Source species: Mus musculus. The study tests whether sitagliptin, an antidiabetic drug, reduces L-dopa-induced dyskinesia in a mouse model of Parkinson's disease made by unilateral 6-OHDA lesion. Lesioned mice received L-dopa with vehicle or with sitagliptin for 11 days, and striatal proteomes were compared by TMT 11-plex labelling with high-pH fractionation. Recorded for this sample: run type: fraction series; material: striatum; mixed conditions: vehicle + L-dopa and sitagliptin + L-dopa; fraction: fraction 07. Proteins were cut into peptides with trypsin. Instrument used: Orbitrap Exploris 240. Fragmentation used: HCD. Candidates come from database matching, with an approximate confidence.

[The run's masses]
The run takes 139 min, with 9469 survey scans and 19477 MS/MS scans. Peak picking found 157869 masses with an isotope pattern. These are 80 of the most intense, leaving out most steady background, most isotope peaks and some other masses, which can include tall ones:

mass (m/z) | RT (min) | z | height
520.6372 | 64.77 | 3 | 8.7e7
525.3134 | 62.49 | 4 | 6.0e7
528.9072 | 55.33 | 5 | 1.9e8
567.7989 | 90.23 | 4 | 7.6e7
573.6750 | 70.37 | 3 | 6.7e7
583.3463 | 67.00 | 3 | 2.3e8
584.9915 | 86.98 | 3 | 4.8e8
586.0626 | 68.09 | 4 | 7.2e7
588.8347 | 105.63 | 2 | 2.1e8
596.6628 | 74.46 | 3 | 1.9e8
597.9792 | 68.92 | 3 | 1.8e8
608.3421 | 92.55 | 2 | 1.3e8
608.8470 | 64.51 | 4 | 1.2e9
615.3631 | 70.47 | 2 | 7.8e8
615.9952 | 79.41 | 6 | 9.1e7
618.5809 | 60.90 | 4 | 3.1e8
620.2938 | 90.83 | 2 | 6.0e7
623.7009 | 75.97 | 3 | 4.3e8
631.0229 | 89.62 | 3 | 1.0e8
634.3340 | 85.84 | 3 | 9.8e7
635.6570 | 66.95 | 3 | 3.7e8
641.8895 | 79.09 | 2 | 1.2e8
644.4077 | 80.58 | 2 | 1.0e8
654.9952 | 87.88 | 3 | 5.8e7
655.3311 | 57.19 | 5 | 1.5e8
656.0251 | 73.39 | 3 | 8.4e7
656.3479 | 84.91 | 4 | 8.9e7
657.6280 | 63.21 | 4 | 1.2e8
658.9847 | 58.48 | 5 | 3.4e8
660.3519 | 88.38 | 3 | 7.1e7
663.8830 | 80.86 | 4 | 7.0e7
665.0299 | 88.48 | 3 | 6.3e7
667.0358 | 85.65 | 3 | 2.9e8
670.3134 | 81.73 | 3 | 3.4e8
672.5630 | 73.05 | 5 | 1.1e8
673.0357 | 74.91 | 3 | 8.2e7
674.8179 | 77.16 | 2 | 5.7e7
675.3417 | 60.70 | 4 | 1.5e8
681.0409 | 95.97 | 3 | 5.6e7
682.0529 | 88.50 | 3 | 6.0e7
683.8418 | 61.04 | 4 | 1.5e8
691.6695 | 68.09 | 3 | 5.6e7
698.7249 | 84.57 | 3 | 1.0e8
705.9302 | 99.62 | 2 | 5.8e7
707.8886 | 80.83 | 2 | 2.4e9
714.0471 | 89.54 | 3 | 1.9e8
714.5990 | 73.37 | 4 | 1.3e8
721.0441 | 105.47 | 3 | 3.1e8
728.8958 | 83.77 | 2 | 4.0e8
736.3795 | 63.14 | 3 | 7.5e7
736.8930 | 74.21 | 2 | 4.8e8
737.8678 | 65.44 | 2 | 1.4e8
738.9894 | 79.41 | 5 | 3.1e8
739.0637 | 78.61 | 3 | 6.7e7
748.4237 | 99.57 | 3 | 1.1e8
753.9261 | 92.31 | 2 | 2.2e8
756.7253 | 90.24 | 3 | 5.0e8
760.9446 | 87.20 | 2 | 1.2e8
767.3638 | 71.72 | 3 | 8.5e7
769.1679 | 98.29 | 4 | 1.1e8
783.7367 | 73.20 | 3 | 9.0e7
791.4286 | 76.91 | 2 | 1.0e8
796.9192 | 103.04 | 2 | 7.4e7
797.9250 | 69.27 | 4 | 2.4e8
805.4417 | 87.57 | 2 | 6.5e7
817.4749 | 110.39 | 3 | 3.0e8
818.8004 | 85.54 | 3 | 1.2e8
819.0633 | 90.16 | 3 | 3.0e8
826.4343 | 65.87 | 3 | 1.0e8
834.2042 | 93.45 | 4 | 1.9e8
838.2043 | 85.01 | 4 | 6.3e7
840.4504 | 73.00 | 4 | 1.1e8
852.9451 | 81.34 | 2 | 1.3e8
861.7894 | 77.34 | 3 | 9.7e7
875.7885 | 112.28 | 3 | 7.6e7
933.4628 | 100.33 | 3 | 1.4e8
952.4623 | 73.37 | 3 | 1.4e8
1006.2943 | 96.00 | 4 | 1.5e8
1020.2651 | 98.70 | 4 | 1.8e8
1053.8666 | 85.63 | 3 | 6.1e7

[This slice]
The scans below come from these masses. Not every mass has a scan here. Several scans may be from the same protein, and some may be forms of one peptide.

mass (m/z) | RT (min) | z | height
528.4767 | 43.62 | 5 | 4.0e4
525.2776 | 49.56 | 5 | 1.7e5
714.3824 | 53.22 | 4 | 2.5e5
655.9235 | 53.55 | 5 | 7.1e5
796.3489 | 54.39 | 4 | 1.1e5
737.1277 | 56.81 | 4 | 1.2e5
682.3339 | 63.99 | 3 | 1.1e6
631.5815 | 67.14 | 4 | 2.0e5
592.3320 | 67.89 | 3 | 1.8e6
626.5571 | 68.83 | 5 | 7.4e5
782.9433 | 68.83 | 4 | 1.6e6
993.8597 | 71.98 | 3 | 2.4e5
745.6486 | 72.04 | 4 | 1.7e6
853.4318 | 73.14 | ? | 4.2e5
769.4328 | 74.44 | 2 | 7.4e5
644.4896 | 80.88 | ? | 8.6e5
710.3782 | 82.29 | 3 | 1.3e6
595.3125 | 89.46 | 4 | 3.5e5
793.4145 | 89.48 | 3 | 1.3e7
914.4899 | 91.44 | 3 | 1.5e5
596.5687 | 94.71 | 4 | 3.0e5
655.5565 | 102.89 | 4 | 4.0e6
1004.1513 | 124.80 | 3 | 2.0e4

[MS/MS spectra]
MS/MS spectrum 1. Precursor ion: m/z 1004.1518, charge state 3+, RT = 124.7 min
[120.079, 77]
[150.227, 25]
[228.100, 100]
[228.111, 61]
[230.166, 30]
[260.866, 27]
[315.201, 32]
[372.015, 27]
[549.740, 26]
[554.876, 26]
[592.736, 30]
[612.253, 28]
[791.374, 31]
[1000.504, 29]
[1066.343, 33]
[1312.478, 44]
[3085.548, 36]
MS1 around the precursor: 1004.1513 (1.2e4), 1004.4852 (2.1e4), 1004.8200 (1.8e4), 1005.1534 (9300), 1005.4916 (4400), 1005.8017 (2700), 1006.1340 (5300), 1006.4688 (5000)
Explained peaks: no ion series assigned
Proposed peptides: none found

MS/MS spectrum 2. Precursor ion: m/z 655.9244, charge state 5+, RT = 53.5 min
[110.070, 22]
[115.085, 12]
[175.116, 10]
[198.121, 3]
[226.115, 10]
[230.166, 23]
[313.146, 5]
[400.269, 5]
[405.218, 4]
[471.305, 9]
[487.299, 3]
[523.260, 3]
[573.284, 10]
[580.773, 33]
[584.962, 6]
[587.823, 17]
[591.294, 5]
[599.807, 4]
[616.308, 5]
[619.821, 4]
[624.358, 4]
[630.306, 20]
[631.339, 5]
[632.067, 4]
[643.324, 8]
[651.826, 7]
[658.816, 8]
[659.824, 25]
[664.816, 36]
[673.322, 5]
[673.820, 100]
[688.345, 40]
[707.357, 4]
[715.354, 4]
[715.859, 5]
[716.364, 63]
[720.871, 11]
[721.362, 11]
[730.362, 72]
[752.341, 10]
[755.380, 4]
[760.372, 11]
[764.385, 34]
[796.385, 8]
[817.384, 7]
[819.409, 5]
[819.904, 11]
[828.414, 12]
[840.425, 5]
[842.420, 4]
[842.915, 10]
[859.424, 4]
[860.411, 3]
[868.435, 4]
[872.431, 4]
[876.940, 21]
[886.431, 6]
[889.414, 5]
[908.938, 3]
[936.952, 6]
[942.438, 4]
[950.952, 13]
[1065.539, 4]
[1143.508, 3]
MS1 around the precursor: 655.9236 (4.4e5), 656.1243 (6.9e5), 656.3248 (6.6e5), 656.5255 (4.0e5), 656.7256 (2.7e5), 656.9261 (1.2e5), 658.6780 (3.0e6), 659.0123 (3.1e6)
Explained peaks:
175.116	y1
752.341	y5
619.821	y7^2
688.345	y8^2
796.385	y10^2
860.411	y11^2
908.938	y12^2
400.269	b2
471.305	b3
631.339	b4
760.372	b5
889.414	b6
523.260	b7^2
580.773	b8^2
630.306	b9^2
673.820	b10^2
730.362	b11^2
842.915	b13^2
886.431	b14^2
950.952	b15^2
405.218	y3-CH4SO
591.294	y4-CH4SO
817.384	y6-CH4SO
587.823	y7-CH4SO^2
764.385	y10-CH4SO^2
828.414	y11-CH4SO^2
876.940	y12-CH4SO^2
1143.508	b8-NH3
664.816	b10-H2O^2
721.362	b11-H2O^2
942.438	b15-NH3^2
198.121	internal-PQ-CO
226.115	internal-PQ
313.146	internal-PQS
487.299	internal-K(tmt)E
624.358	internal-EHK(tmt)
110.070	H immonium
230.166	tag ion
Proposed peptides:
- (tmt)-GLAC(cam)EERDVSLPQSEHK(tmt)EPWFM(ox)R [99%]
Source protein: Ganglioside-induced differentiation-associated protein 1-like 1 (Gdap1l1, Q8VE33)

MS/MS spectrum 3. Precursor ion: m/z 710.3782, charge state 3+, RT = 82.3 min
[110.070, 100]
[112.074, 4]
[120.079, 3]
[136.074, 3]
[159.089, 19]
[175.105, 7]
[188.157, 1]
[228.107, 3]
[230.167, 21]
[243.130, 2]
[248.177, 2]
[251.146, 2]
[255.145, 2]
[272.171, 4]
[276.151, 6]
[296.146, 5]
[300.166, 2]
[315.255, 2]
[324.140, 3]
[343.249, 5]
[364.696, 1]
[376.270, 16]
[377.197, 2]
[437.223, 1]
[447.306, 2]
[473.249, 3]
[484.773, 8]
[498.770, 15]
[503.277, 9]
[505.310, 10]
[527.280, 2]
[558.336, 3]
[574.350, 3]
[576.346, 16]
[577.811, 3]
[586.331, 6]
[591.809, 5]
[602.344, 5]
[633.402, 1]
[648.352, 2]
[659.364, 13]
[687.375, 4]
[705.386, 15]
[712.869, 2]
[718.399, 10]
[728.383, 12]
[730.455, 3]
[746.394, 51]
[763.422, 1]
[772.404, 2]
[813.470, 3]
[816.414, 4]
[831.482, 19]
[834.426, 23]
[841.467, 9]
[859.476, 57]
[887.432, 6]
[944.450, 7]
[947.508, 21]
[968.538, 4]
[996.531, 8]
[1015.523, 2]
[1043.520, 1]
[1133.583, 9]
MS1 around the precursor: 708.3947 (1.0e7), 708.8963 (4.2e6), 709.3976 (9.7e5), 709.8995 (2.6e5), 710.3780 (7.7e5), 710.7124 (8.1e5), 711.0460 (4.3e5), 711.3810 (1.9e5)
Explained peaks:
376.270	y1
505.310	y2
576.346	y3
705.386	y4
834.426	y5
947.508	y6
1133.583	y7
343.249	b1
503.277	b2
602.344	b3
659.364	b4
746.394	b5
859.476	b6
996.531	b7
498.770	b7^2
591.809	b8^2
648.352	b9^2
712.869	b10^2
558.336	y3-H2O
687.375	y4-H2O
816.414	y5-H2O
728.383	b5-H2O
841.467	b6-H2O
315.255	a1
574.350	a3
718.399	a5
831.482	a6
968.538	a7
243.130	internal-LE
251.146	internal-LH
272.171	internal-WL-CO
296.146	internal-HW-CO
300.166	internal-WL
324.140	internal-HW
437.223	internal-LHW
110.070	H immonium
159.089	W immonium
230.167	tag ion
Proposed peptides:
- (tmt)-LC(cam)VGSLHWLEEAEK(tmt) [99%]
Source protein: Tetratricopeptide repeat protein 7B (Ttc7b, E9Q6P5)

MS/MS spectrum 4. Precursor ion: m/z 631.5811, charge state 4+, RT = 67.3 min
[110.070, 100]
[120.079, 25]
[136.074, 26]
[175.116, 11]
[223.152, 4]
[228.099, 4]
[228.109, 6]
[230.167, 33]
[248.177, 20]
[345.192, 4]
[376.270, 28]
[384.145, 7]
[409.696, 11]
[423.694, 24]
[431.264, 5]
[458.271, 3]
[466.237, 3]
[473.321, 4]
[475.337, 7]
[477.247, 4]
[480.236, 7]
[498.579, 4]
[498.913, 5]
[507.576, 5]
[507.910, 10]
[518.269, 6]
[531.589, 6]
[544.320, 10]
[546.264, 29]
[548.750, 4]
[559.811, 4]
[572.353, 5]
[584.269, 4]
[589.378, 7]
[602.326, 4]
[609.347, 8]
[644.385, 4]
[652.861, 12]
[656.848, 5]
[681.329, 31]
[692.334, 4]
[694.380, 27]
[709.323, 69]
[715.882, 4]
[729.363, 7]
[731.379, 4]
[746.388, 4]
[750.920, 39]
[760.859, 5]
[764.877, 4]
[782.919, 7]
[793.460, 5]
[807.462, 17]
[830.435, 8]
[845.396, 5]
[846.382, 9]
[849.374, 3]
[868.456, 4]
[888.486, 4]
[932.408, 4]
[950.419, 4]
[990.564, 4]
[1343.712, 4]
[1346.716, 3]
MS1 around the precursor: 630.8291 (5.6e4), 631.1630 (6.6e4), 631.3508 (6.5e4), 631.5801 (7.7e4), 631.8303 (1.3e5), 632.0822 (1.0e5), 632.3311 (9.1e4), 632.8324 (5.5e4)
Explained peaks:
376.270	y1
431.264	y5^2
990.564	y6
559.811	y7^2
609.347	y8^2
652.861	y9^2
782.919	y11^2
345.192	b1
546.264	b3
709.323	b4
846.382	b5
423.694	b5^2
480.236	b6^2
644.385	y3-NH3
750.920	y11-CH4SO^2
518.269	a3
681.329	a4
110.070	H immonium
136.074	Y immonium
230.167	tag ion
Proposed peptides:
- (tmt)-DSNYHLLM(ox)SVQESLERK(tmt) [99%]
Source protein: Glutamate dehydrogenase 1, mitochondrial (Glud1, P26443)

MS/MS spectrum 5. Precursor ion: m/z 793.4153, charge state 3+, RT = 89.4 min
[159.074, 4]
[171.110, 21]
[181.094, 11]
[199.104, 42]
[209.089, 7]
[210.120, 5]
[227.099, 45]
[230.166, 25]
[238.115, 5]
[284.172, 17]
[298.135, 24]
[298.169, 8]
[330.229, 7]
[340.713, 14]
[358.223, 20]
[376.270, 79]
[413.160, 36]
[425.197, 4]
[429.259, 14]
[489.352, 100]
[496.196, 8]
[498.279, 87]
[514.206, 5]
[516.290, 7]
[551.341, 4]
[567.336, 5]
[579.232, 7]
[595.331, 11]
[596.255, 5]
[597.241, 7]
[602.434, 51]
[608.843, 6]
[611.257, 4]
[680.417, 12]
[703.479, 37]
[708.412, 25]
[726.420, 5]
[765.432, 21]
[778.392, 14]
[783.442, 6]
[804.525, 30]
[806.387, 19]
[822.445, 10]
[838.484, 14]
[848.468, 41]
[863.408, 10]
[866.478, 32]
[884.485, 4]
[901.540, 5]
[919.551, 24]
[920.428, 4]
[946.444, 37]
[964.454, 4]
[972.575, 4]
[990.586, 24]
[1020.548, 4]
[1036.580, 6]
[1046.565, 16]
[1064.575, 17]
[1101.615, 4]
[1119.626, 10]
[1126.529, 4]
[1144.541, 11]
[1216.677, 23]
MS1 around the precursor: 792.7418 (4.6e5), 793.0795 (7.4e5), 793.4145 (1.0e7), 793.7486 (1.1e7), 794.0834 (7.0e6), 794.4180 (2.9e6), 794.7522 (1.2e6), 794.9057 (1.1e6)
Explained peaks:
376.270	y1
489.352	y2
602.434	y3
703.479	y4
804.525	y5
919.551	y6
990.586	y7
1119.626	y8
1216.677	y9
608.843	y9^2
358.223	b1
429.259	b2
596.255	b3
806.387	b5
863.408	b6
964.454	b7
901.540	y6-H2O
972.575	y7-H2O
1101.615	y8-H2O
498.279	b3-H3PO4
579.232	b3-NH3
595.331	b4-H3PO4
708.412	b5-H3PO4
765.432	b6-H3PO4
866.478	b7-H3PO4
946.444	b7-H2O
1064.575	b9-H3PO4
1144.541	b9-H2O
330.229	a1
778.392	a5
159.074	internal-GT
171.110	internal-LG
181.094	internal-TP-H2O
199.104	internal-TP
209.089	internal-PE-H2O
227.099	internal-PE
298.135	internal-PEA
413.160	internal-PEAD
425.197	internal-PTPE
514.206	internal-PEADT
611.257	internal-PTPEAD
230.166	tag ion
Proposed peptides:
- (tmt)-QAS(ph)PLGTPTPEADTTLLK(tmt) [99%]
Source protein: GTP-binding protein REM 2 (Rem2, Q8VEL9)

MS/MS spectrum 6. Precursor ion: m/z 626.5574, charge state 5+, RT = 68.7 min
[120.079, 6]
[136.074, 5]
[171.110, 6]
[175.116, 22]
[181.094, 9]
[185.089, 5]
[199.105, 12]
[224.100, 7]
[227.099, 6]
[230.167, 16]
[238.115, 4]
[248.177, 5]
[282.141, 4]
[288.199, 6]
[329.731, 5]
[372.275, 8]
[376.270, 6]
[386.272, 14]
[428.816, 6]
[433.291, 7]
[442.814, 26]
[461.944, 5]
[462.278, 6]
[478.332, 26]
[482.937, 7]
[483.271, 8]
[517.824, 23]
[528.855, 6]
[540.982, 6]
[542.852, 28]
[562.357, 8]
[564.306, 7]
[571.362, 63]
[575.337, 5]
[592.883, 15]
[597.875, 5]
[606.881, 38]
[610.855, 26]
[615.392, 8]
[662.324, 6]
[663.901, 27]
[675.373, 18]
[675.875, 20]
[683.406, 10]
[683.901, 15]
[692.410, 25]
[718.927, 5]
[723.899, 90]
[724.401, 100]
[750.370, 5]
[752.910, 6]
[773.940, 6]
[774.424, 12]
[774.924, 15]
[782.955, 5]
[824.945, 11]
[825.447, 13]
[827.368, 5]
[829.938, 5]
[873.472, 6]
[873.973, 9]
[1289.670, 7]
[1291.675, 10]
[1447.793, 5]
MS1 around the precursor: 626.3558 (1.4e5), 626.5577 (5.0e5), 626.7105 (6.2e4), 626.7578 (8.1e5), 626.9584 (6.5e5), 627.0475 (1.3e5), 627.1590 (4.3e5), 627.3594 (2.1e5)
Explained peaks:
175.116	y1
564.306	y4
517.824	y6^2
575.337	y7^2
610.855	y8^2
675.373	y9^2
723.899	y10^2
482.937	y10^3
774.424	y11^2
824.945	y12^2
873.472	y13^2
329.731	b2^2
386.272	b3^2
442.814	b4^2
478.332	b5^2
542.852	b6^2
571.362	b7^2
606.881	b8^2
663.901	b9^2
692.410	b10^2
562.357	b7-H2O^2
597.875	b8-H2O^2
683.406	b10-H2O^2
683.901	b10-NH3^2
171.110	internal-PT-CO
181.094	internal-PT-H2O
199.105	internal-PT
227.099	internal-PE
120.079	F immonium
230.167	tag ion
483.271	y10^3 iso1
675.875	y9^2 iso1
724.401	y10^2 iso1
774.924	y11^2 iso1
825.447	y12^2 iso1
873.973	y13^2 iso1
Proposed peptides:
- (tmt)-AK(tmt)IIAEGANGPTTPEADK(tmt)IFLER [99%]
Source protein: Glutamate dehydrogenase 1, mitochondrial (Glud1, P26443)

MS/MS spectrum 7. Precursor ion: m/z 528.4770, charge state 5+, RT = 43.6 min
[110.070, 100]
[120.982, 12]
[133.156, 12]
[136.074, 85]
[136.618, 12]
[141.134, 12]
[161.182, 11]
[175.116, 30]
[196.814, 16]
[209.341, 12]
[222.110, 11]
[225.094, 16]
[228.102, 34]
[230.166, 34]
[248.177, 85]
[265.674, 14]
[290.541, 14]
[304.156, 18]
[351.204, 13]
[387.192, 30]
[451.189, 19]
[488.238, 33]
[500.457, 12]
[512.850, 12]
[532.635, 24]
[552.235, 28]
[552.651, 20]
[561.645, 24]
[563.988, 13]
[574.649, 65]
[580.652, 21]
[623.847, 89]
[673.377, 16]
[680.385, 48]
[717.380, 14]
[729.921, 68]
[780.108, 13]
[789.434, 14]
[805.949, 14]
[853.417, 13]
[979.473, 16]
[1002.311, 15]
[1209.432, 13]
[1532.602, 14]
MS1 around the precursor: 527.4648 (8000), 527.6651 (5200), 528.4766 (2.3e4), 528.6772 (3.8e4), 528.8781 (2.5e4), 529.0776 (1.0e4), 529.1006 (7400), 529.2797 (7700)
Explained peaks:
175.116	y1
304.156	y2
451.189	y3
552.235	y4
623.847	b8^2
680.385	b9^2
729.921	b10^2
532.635	b11^3
561.645	b12^3
580.652	b13^3
387.192	y3-CH4SO
488.238	y4-CH4SO
979.473	y9-CH4SO
225.094	internal-HS
110.070	H immonium
136.074	Y immonium
230.166	tag ion
Proposed peptides:
- (tmt)-ISGASEK(tmt)DIVHSGLAYTM(ox)ER [99%]
Source protein: Glutamate dehydrogenase 1, mitochondrial (Glud1, P26443)

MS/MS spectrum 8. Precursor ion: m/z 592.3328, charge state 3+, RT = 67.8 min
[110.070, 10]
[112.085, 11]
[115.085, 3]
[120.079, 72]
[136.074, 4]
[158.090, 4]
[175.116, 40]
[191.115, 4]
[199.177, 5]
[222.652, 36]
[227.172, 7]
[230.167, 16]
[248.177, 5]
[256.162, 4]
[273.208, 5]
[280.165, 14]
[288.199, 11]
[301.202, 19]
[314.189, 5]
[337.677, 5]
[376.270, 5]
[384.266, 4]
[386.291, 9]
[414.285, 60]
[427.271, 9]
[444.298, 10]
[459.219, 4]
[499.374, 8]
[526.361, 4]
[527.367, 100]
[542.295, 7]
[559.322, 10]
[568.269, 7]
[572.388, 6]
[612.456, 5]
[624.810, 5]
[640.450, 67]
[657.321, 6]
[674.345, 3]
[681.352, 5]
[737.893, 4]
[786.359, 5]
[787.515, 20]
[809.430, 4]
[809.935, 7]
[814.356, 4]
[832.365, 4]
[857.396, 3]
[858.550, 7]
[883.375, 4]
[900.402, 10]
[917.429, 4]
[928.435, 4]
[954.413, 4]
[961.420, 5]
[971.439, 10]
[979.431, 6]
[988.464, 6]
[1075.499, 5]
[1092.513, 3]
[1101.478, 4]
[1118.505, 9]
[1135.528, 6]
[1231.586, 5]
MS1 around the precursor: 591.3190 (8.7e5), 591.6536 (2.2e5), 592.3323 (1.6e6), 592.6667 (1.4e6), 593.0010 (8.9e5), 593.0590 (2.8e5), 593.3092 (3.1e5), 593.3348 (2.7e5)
Explained peaks:
175.116	y1
444.298	y3
222.652	y3^2
559.322	y4
280.165	y4^2
674.345	y5
337.677	y5^2
917.429	y7
459.219	y7^2
988.464	y8
1135.528	y9
568.269	y9^2
624.810	y10^2
681.352	y11^2
737.893	y12^2
301.202	b1
414.285	b2
527.367	b3
640.450	b4
787.515	b5
858.550	b6
158.090	y1-NH3
314.189	y2-NH3
427.271	y3-NH3
542.295	y4-NH3
657.321	y5-NH3
786.359	y6-NH3
900.402	y7-NH3
971.439	y8-NH3
1118.505	y9-NH3
1231.586	y10-NH3
273.208	a1
386.291	a2
499.374	a3
612.456	a4
199.177	internal-II-CO
227.172	internal-II
112.085	R-NH3 immonium
120.079	F immonium
230.167	tag ion
Proposed peptides:
- (tmt)-AIIIFANEDDIRR [99%]
Source protein: Metabotropic glutamate receptor 4 (Grm4, Q68EF4)

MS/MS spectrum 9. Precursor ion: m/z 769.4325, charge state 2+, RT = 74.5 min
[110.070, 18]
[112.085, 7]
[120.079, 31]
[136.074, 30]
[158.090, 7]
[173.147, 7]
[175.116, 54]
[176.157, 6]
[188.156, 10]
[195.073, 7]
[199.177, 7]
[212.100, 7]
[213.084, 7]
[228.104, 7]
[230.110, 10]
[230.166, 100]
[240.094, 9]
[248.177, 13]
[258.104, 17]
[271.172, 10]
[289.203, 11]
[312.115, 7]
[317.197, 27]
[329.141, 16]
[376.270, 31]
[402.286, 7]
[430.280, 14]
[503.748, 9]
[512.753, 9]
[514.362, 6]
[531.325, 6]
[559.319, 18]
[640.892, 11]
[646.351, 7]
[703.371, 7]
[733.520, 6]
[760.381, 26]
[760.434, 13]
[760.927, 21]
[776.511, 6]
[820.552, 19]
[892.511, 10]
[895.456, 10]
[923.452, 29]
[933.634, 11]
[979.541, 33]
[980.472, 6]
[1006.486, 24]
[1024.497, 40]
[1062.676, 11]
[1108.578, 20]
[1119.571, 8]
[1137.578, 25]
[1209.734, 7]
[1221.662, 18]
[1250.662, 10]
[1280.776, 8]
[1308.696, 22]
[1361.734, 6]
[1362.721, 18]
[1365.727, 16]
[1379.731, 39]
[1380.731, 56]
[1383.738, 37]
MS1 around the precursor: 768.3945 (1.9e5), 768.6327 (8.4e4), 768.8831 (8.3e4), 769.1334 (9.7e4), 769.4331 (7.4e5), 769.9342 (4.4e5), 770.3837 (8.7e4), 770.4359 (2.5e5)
Explained peaks:
175.116	y1
514.362	y4
892.511	y8
979.541	y9
1108.578	y10
1221.662	y11
317.197	b1
430.280	b2
559.319	b3
646.351	b4
703.371	b5
923.452	b7
1024.497	b8
1137.578	b9
1250.662	b10
158.090	y1-NH3
271.172	y2-NH3
1006.486	b8-H2O
1119.571	b9-H2O
289.203	a1
402.286	a2
531.325	a3
895.456	a7
112.085	R-NH3 immonium
136.074	Y immonium
230.166	tag ion
Proposed peptides:
- (tmt)-SLESGGYTLLIR [99%]
Source protein: Mitochondrial ribonuclease P catalytic subunit (Prorp, Q8JZY4)

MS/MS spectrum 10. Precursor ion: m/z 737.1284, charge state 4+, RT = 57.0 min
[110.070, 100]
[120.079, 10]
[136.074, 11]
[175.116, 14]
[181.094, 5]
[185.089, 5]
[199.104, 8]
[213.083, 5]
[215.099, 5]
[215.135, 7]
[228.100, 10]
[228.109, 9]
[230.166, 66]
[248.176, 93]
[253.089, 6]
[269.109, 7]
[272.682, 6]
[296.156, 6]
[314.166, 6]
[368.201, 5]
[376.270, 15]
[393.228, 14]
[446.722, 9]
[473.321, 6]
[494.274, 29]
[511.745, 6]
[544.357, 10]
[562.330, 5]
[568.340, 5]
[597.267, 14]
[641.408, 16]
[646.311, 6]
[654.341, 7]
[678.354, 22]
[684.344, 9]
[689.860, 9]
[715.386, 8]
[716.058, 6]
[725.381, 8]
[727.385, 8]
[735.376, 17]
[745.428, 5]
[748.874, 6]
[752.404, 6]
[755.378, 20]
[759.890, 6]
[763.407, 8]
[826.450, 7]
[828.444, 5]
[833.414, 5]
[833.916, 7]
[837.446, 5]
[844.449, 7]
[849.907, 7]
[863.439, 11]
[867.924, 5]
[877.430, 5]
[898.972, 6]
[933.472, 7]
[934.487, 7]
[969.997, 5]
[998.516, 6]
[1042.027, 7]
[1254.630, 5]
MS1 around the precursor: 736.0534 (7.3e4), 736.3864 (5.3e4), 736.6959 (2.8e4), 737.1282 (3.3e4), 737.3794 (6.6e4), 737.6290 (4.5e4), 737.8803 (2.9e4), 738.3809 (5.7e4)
Explained peaks: no ion series assigned
Proposed peptides: unidentified

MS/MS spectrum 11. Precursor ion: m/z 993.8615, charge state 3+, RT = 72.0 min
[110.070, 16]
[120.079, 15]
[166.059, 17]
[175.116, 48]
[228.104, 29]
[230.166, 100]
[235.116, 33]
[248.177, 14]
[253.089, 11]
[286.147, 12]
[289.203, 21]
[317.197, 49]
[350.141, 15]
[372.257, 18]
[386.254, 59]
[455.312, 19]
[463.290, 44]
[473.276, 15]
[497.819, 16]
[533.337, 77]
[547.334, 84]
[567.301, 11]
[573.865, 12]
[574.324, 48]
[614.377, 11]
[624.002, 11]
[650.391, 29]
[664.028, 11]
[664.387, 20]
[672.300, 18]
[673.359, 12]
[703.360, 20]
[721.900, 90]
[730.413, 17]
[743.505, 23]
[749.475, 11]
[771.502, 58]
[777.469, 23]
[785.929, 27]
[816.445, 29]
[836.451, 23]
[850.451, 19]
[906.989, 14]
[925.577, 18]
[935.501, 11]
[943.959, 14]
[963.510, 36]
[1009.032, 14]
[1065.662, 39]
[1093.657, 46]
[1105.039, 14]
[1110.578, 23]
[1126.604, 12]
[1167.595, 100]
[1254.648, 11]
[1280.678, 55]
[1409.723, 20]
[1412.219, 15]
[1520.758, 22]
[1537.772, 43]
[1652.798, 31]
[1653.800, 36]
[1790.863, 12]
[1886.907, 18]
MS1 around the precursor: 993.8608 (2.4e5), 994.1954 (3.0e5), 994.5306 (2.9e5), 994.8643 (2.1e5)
Explained peaks:
175.116	y1
473.276	y4
574.324	y5
703.360	y6
816.445	y7
963.510	y8
1110.578	y9
1167.595	y10
1280.678	y11
1409.723	y12
1537.772	y13
1652.798	y14
1886.907	y16
943.959	y16^2
1105.039	y20^2
317.197	b1
771.502	b3
386.254	b3^2
925.577	b5
463.290	b5^2
1093.657	b7
547.334	b7^2
664.387	b9^2
721.900	b10^2
785.929	b11^2
850.451	b12^2
906.989	b13^2
935.501	b14^2
1009.032	b15^2
286.147	y2-NH3
1520.758	y13-NH3
289.203	a1
743.505	a3
1065.662	a7
235.116	internal-PH
253.089	internal-HD
350.141	internal-PHD
455.312	internal-PK(tmt)
777.469	internal-PK(tmt)PGPA
110.070	H immonium
120.079	F immonium
230.166	tag ion
1653.800	y14 iso1
Proposed peptides:
- (tmt)-SPK(tmt)PGPAPHDQELGFFLETGLQR [99%]
Source protein: Tetratricopeptide repeat protein 7B (Ttc7b, E9Q6P5)

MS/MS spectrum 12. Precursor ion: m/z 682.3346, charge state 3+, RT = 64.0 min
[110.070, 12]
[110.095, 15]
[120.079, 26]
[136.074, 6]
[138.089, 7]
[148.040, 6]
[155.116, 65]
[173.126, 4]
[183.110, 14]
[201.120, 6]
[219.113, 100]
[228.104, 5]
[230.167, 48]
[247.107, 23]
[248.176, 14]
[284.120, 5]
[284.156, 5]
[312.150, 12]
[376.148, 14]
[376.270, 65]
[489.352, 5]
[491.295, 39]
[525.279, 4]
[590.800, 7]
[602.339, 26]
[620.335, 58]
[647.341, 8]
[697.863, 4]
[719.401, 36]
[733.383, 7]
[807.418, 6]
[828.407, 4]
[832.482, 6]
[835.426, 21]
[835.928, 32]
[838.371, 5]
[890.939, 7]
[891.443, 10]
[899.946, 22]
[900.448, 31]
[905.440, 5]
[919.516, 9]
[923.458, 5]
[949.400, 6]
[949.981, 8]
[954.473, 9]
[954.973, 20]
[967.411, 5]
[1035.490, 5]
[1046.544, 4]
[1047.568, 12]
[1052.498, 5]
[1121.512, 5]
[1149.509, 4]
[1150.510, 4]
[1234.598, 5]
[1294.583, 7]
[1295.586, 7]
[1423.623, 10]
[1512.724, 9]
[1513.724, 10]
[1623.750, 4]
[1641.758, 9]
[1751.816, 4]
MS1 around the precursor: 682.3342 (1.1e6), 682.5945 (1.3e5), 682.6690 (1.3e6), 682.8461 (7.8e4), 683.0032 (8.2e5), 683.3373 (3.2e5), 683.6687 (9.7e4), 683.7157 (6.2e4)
Explained peaks:
376.270	y1
491.295	y2
620.335	y3
719.401	y4
832.482	y5
919.516	y6
1047.568	y8
602.339	y9^2
733.383	y11^2
835.426	y13^2
899.946	y14^2
247.107	b2
376.148	b3
890.939	y14-H2O^2
183.110	b2-CH4SO
312.150	b3-CH4SO
1149.509	b11-CH4SO
219.113	a2
173.126	internal-SI-CO
201.120	internal-SI
120.079	F immonium
230.167	tag ion
835.928	y13^2 iso1
891.443	y14-H2O^2 iso1
900.448	y14^2 iso1
1150.510	b11-CH4SO iso1
Proposed peptides:
- M(ox)VEGFFDRGASIVEDK(tmt) [99%]
Source protein: Glutamate dehydrogenase 1, mitochondrial (Glud1, P26443)

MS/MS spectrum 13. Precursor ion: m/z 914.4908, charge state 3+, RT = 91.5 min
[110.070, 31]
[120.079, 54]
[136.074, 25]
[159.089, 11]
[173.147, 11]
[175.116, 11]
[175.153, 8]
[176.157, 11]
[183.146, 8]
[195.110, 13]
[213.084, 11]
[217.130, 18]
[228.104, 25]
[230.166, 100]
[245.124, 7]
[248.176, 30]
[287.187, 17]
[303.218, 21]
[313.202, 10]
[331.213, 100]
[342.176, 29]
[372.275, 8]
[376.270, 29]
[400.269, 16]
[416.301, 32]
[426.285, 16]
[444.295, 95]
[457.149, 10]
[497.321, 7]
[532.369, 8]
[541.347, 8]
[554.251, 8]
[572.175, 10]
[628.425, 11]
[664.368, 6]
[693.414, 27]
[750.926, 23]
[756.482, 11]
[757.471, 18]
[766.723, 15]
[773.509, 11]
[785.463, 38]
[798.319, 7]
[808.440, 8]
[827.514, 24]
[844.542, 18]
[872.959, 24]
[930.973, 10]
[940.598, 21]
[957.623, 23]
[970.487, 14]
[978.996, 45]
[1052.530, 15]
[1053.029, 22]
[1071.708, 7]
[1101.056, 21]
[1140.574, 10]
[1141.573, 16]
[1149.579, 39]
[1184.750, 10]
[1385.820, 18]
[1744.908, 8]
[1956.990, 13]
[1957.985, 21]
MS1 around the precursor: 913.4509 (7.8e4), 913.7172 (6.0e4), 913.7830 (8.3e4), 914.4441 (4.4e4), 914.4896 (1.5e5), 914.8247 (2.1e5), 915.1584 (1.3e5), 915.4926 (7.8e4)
Explained peaks:
376.270	y1
532.369	y2
773.509	y4
844.542	y5
957.623	y6
1184.750	y8
1385.820	y10
693.414	y10^2
750.926	y11^2
808.440	y12^2
1744.908	y13
872.959	y13^2
1956.990	y15
978.996	y15^2
1052.530	y16^2
1101.056	y17^2
1149.579	y18^2
766.723	y18^3
331.213	b1
444.295	b2
541.347	b3
785.463	b5
628.425	y3-NH3
756.482	y4-NH3
827.514	y5-NH3
940.598	y6-NH3
970.487	y15-NH3^2
1140.574	y18-H2O^2
426.285	b2-H2O
303.218	a1
416.301	a2
757.471	a5
195.110	internal-PP
213.084	internal-PD
217.130	internal-PF-CO
245.124	internal-PF
342.176	internal-PPF
457.149	internal-PDED
554.251	internal-PPFPD
572.175	internal-PDEDD
120.079	F immonium
230.166	tag ion
1053.029	y16^2 iso1
1957.985	y15 iso1
Proposed peptides:
- (tmt)-TLPPFPDEDDSNNILAQIRK(tmt) [99%]
Source protein: Junction-mediating and -regulatory protein (Jmy, Q9QXM1)

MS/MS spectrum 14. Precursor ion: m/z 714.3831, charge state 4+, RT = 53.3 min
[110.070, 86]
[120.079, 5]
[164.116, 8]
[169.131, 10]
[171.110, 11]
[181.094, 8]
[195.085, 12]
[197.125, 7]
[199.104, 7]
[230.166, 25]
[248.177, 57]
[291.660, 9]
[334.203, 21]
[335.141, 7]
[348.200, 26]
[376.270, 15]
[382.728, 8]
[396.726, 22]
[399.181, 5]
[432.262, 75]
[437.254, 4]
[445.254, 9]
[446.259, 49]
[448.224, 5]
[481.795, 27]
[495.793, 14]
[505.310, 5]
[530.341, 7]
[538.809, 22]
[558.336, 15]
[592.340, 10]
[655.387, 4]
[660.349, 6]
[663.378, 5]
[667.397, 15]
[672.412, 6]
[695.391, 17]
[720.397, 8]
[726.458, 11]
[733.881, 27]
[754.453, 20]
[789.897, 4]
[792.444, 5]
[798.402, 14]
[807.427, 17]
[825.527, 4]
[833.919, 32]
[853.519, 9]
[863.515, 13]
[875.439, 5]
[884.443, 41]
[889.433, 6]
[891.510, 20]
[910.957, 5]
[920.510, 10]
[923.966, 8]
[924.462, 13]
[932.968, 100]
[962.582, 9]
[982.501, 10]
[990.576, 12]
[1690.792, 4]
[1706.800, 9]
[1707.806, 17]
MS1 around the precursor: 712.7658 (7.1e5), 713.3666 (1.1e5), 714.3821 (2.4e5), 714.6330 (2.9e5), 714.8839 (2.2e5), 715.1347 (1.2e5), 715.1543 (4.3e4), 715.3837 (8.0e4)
Explained peaks:
376.270	y1
505.310	y2
592.340	y3
663.378	y4
720.397	y5
807.427	y6
920.510	y7
538.809	y8^2
660.349	y10^2
733.881	y11^2
798.402	y12^2
833.919	y13^2
884.443	y14^2
932.968	y15^2
982.501	y16^2
291.660	b4^2
695.391	b5
348.200	b5^2
792.444	b6
396.726	b6^2
891.510	b7
446.259	b7^2
990.576	b8
495.793	b8^2
875.439	y14-H2O^2
923.966	y15-H2O^2
924.462	y15-NH3^2
437.254	b7-H2O^2
667.397	a5
863.515	a7
962.582	a8
169.131	internal-PV-CO
171.110	internal-PT-CO
181.094	internal-PT-H2O
197.125	internal-PV
199.104	internal-PT
399.181	internal-PTAE
110.070	H immonium
120.079	F immonium
230.166	tag ion
Proposed peptides:
- (tmt)-HGGTIPVVPTAEFQDRISGASEK(tmt) [99%]
Source protein: Glutamate dehydrogenase 1, mitochondrial (Glud1, P26443)

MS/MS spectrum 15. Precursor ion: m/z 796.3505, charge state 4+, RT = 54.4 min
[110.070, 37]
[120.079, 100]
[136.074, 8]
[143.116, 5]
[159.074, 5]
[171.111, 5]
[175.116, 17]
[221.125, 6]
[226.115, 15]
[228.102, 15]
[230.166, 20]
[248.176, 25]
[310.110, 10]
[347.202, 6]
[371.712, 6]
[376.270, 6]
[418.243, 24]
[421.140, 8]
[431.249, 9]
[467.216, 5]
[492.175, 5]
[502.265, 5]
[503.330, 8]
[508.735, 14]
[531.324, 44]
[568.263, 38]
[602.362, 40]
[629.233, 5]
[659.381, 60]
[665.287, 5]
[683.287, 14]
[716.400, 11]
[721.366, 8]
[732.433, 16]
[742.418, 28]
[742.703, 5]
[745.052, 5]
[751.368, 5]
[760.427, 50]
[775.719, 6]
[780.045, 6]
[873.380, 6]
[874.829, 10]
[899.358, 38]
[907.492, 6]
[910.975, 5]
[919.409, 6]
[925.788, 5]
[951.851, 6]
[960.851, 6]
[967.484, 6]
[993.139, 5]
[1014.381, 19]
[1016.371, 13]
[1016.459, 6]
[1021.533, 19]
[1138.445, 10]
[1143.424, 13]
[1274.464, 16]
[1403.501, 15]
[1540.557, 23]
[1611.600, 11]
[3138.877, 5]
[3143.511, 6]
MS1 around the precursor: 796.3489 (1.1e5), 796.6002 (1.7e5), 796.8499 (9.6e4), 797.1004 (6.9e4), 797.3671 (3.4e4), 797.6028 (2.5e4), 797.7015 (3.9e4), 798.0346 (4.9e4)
Explained peaks:
175.116	y1
467.216	y3
568.263	y4
683.287	y5
899.358	y7
1014.381	y8
1143.424	y9
1274.464	y10
1403.501	y11
1540.557	y12
1611.600	y13
874.829	y14^2
960.851	y16^2
1138.445	y20^2
418.243	b2
531.324	b3
602.362	b4
659.381	b5
760.427	b6
907.492	b7
1021.533	b9
951.851	y16-H2O^2
1016.371	y17-NH3^2
742.418	b6-H2O
503.330	a3
732.433	a6
143.116	internal-GL-CO
159.074	internal-GT
171.111	internal-GL
310.110	internal-GDH
110.070	H immonium
120.079	F immonium
136.074	Y immonium
230.166	tag ion
Proposed peptides:
- (tmt)-STLAGTFGGLQGDHAHEMEN(deam)SEDTYER [99%]
Source protein: GTP-binding protein REM 2 (Rem2, Q8VEL9)

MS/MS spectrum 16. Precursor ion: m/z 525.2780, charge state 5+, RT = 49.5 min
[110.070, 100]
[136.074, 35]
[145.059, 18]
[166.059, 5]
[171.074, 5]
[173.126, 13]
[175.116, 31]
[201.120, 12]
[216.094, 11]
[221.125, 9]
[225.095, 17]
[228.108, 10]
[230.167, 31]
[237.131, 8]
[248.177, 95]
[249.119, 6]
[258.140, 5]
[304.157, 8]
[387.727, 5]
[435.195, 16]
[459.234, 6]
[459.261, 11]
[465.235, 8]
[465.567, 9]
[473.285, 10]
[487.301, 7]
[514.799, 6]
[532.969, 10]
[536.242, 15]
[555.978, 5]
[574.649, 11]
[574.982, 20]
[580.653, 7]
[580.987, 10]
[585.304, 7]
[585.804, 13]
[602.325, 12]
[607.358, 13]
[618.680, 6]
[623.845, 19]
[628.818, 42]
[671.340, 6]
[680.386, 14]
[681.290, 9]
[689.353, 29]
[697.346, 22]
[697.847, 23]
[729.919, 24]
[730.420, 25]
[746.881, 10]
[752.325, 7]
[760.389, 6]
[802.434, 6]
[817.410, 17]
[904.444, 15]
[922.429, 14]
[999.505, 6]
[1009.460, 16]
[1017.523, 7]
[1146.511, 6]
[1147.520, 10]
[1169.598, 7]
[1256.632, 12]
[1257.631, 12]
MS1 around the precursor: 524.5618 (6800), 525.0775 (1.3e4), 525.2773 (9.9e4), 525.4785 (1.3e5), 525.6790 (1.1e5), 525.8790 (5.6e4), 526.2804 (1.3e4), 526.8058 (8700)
Against scan 7, the neutral mass is about 15.99 Da lighter. Recurring here: scan 7's b8^2, b9^2, b10^2, b13^3, y1 and y2. Moved by the same mass: that scan's y3 to 435.195, y4 to 536.242.
Explained peaks:
175.116	y1
304.157	y2
435.195	y3
536.242	y4
487.301	b3
623.845	b8^2
680.386	b9^2
729.919	b10^2
580.653	b13^3
681.290	y5-H2O
752.325	y6-H2O
922.429	y8-H2O
1009.460	y9-H2O
1146.511	y10-H2O
216.094	internal-SGA
258.140	internal-SGL
465.235	internal-DIVH
602.325	internal-EK(tmt)D
689.353	internal-SEK(tmt)D
110.070	H immonium
136.074	Y immonium
230.167	tag ion
580.987	b13^3 iso1
730.420	b10^2 iso1
Proposed peptides:
- (tmt)-ISGASEK(tmt)DIVHSGLAYTMER [90%]
Source protein: Glutamate dehydrogenase 1, mitochondrial (Glud1, P26443)

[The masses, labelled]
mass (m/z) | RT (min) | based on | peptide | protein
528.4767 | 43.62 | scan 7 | (tmt)-ISGASEK(tmt)DIVHSGLAYTM(ox)ER | Glud1
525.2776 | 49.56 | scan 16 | (tmt)-ISGASEK(tmt)DIVHSGLAYTMER | Glud1
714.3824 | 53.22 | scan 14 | (tmt)-HGGTIPVVPTAEFQDRISGASEK(tmt) | Glud1
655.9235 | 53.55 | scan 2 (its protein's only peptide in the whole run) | (tmt)-GLAC(cam)EERDVSLPQSEHK(tmt)EPWFM(ox)R | Gdap1l1 (rests on one peptide)
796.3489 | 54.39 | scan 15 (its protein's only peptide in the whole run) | (tmt)-STLAGTFGGLQGDHAHEMEN(deam)SEDTYER | Rem2 (rests on one peptide)
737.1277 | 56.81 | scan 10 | unlabelled | -
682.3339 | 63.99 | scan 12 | M(ox)VEGFFDRGASIVEDK(tmt) | Glud1
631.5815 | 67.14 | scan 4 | (tmt)-DSNYHLLM(ox)SVQESLERK(tmt) | Glud1
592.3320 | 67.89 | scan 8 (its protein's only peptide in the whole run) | (tmt)-AIIIFANEDDIRR | Grm4 (rests on one peptide)
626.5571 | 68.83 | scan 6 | (tmt)-AK(tmt)IIAEGANGPTTPEADK(tmt)IFLER | Glud1
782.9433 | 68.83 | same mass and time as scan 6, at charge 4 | (tmt)-AK(tmt)IIAEGANGPTTPEADK(tmt)IFLER | Glud1
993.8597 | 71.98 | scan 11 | (tmt)-SPK(tmt)PGPAPHDQELGFFLETGLQR | Ttc7b
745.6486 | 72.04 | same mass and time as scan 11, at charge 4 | (tmt)-SPK(tmt)PGPAPHDQELGFFLETGLQR | Ttc7b
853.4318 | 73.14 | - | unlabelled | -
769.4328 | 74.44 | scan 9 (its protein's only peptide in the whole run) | (tmt)-SLESGGYTLLIR | Prorp (rests on one peptide)
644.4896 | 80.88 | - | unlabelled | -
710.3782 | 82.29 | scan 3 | (tmt)-LC(cam)VGSLHWLEEAEK(tmt) | Ttc7b
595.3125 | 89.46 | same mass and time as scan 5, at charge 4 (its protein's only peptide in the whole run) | (tmt)-QAS(ph)PLGTPTPEADTTLLK(tmt) | Rem2 (rests on one peptide)
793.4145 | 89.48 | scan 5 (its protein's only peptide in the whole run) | (tmt)-QAS(ph)PLGTPTPEADTTLLK(tmt) | Rem2 (rests on one peptide)
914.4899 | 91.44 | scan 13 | (tmt)-TLPPFPDEDDSNNILAQIRK(tmt) | Jmy
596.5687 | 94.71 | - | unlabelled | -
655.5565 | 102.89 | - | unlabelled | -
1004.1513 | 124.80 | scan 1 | unlabelled | -

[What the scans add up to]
- Scans 3 and 11: 2 peptides of Tetratricopeptide repeat protein 7B (Ttc7b, E9Q6P5). These scans cover residues 202-224 and 440-453 of its 843 residues.
- Scans 4, 6, 7, 12, 14 and 16: 5 peptides of Glutamate dehydrogenase 1, mitochondrial (Glud1, P26443). These scans cover residues 69-84, 398-420, 461-477 and 481-516 of its 558 residues.
- Scans 5 and 15: 2 peptides of GTP-binding protein REM 2 (Rem2, Q8VEL9). These scans cover residues 25-42 and 129-155 of its 341 residues.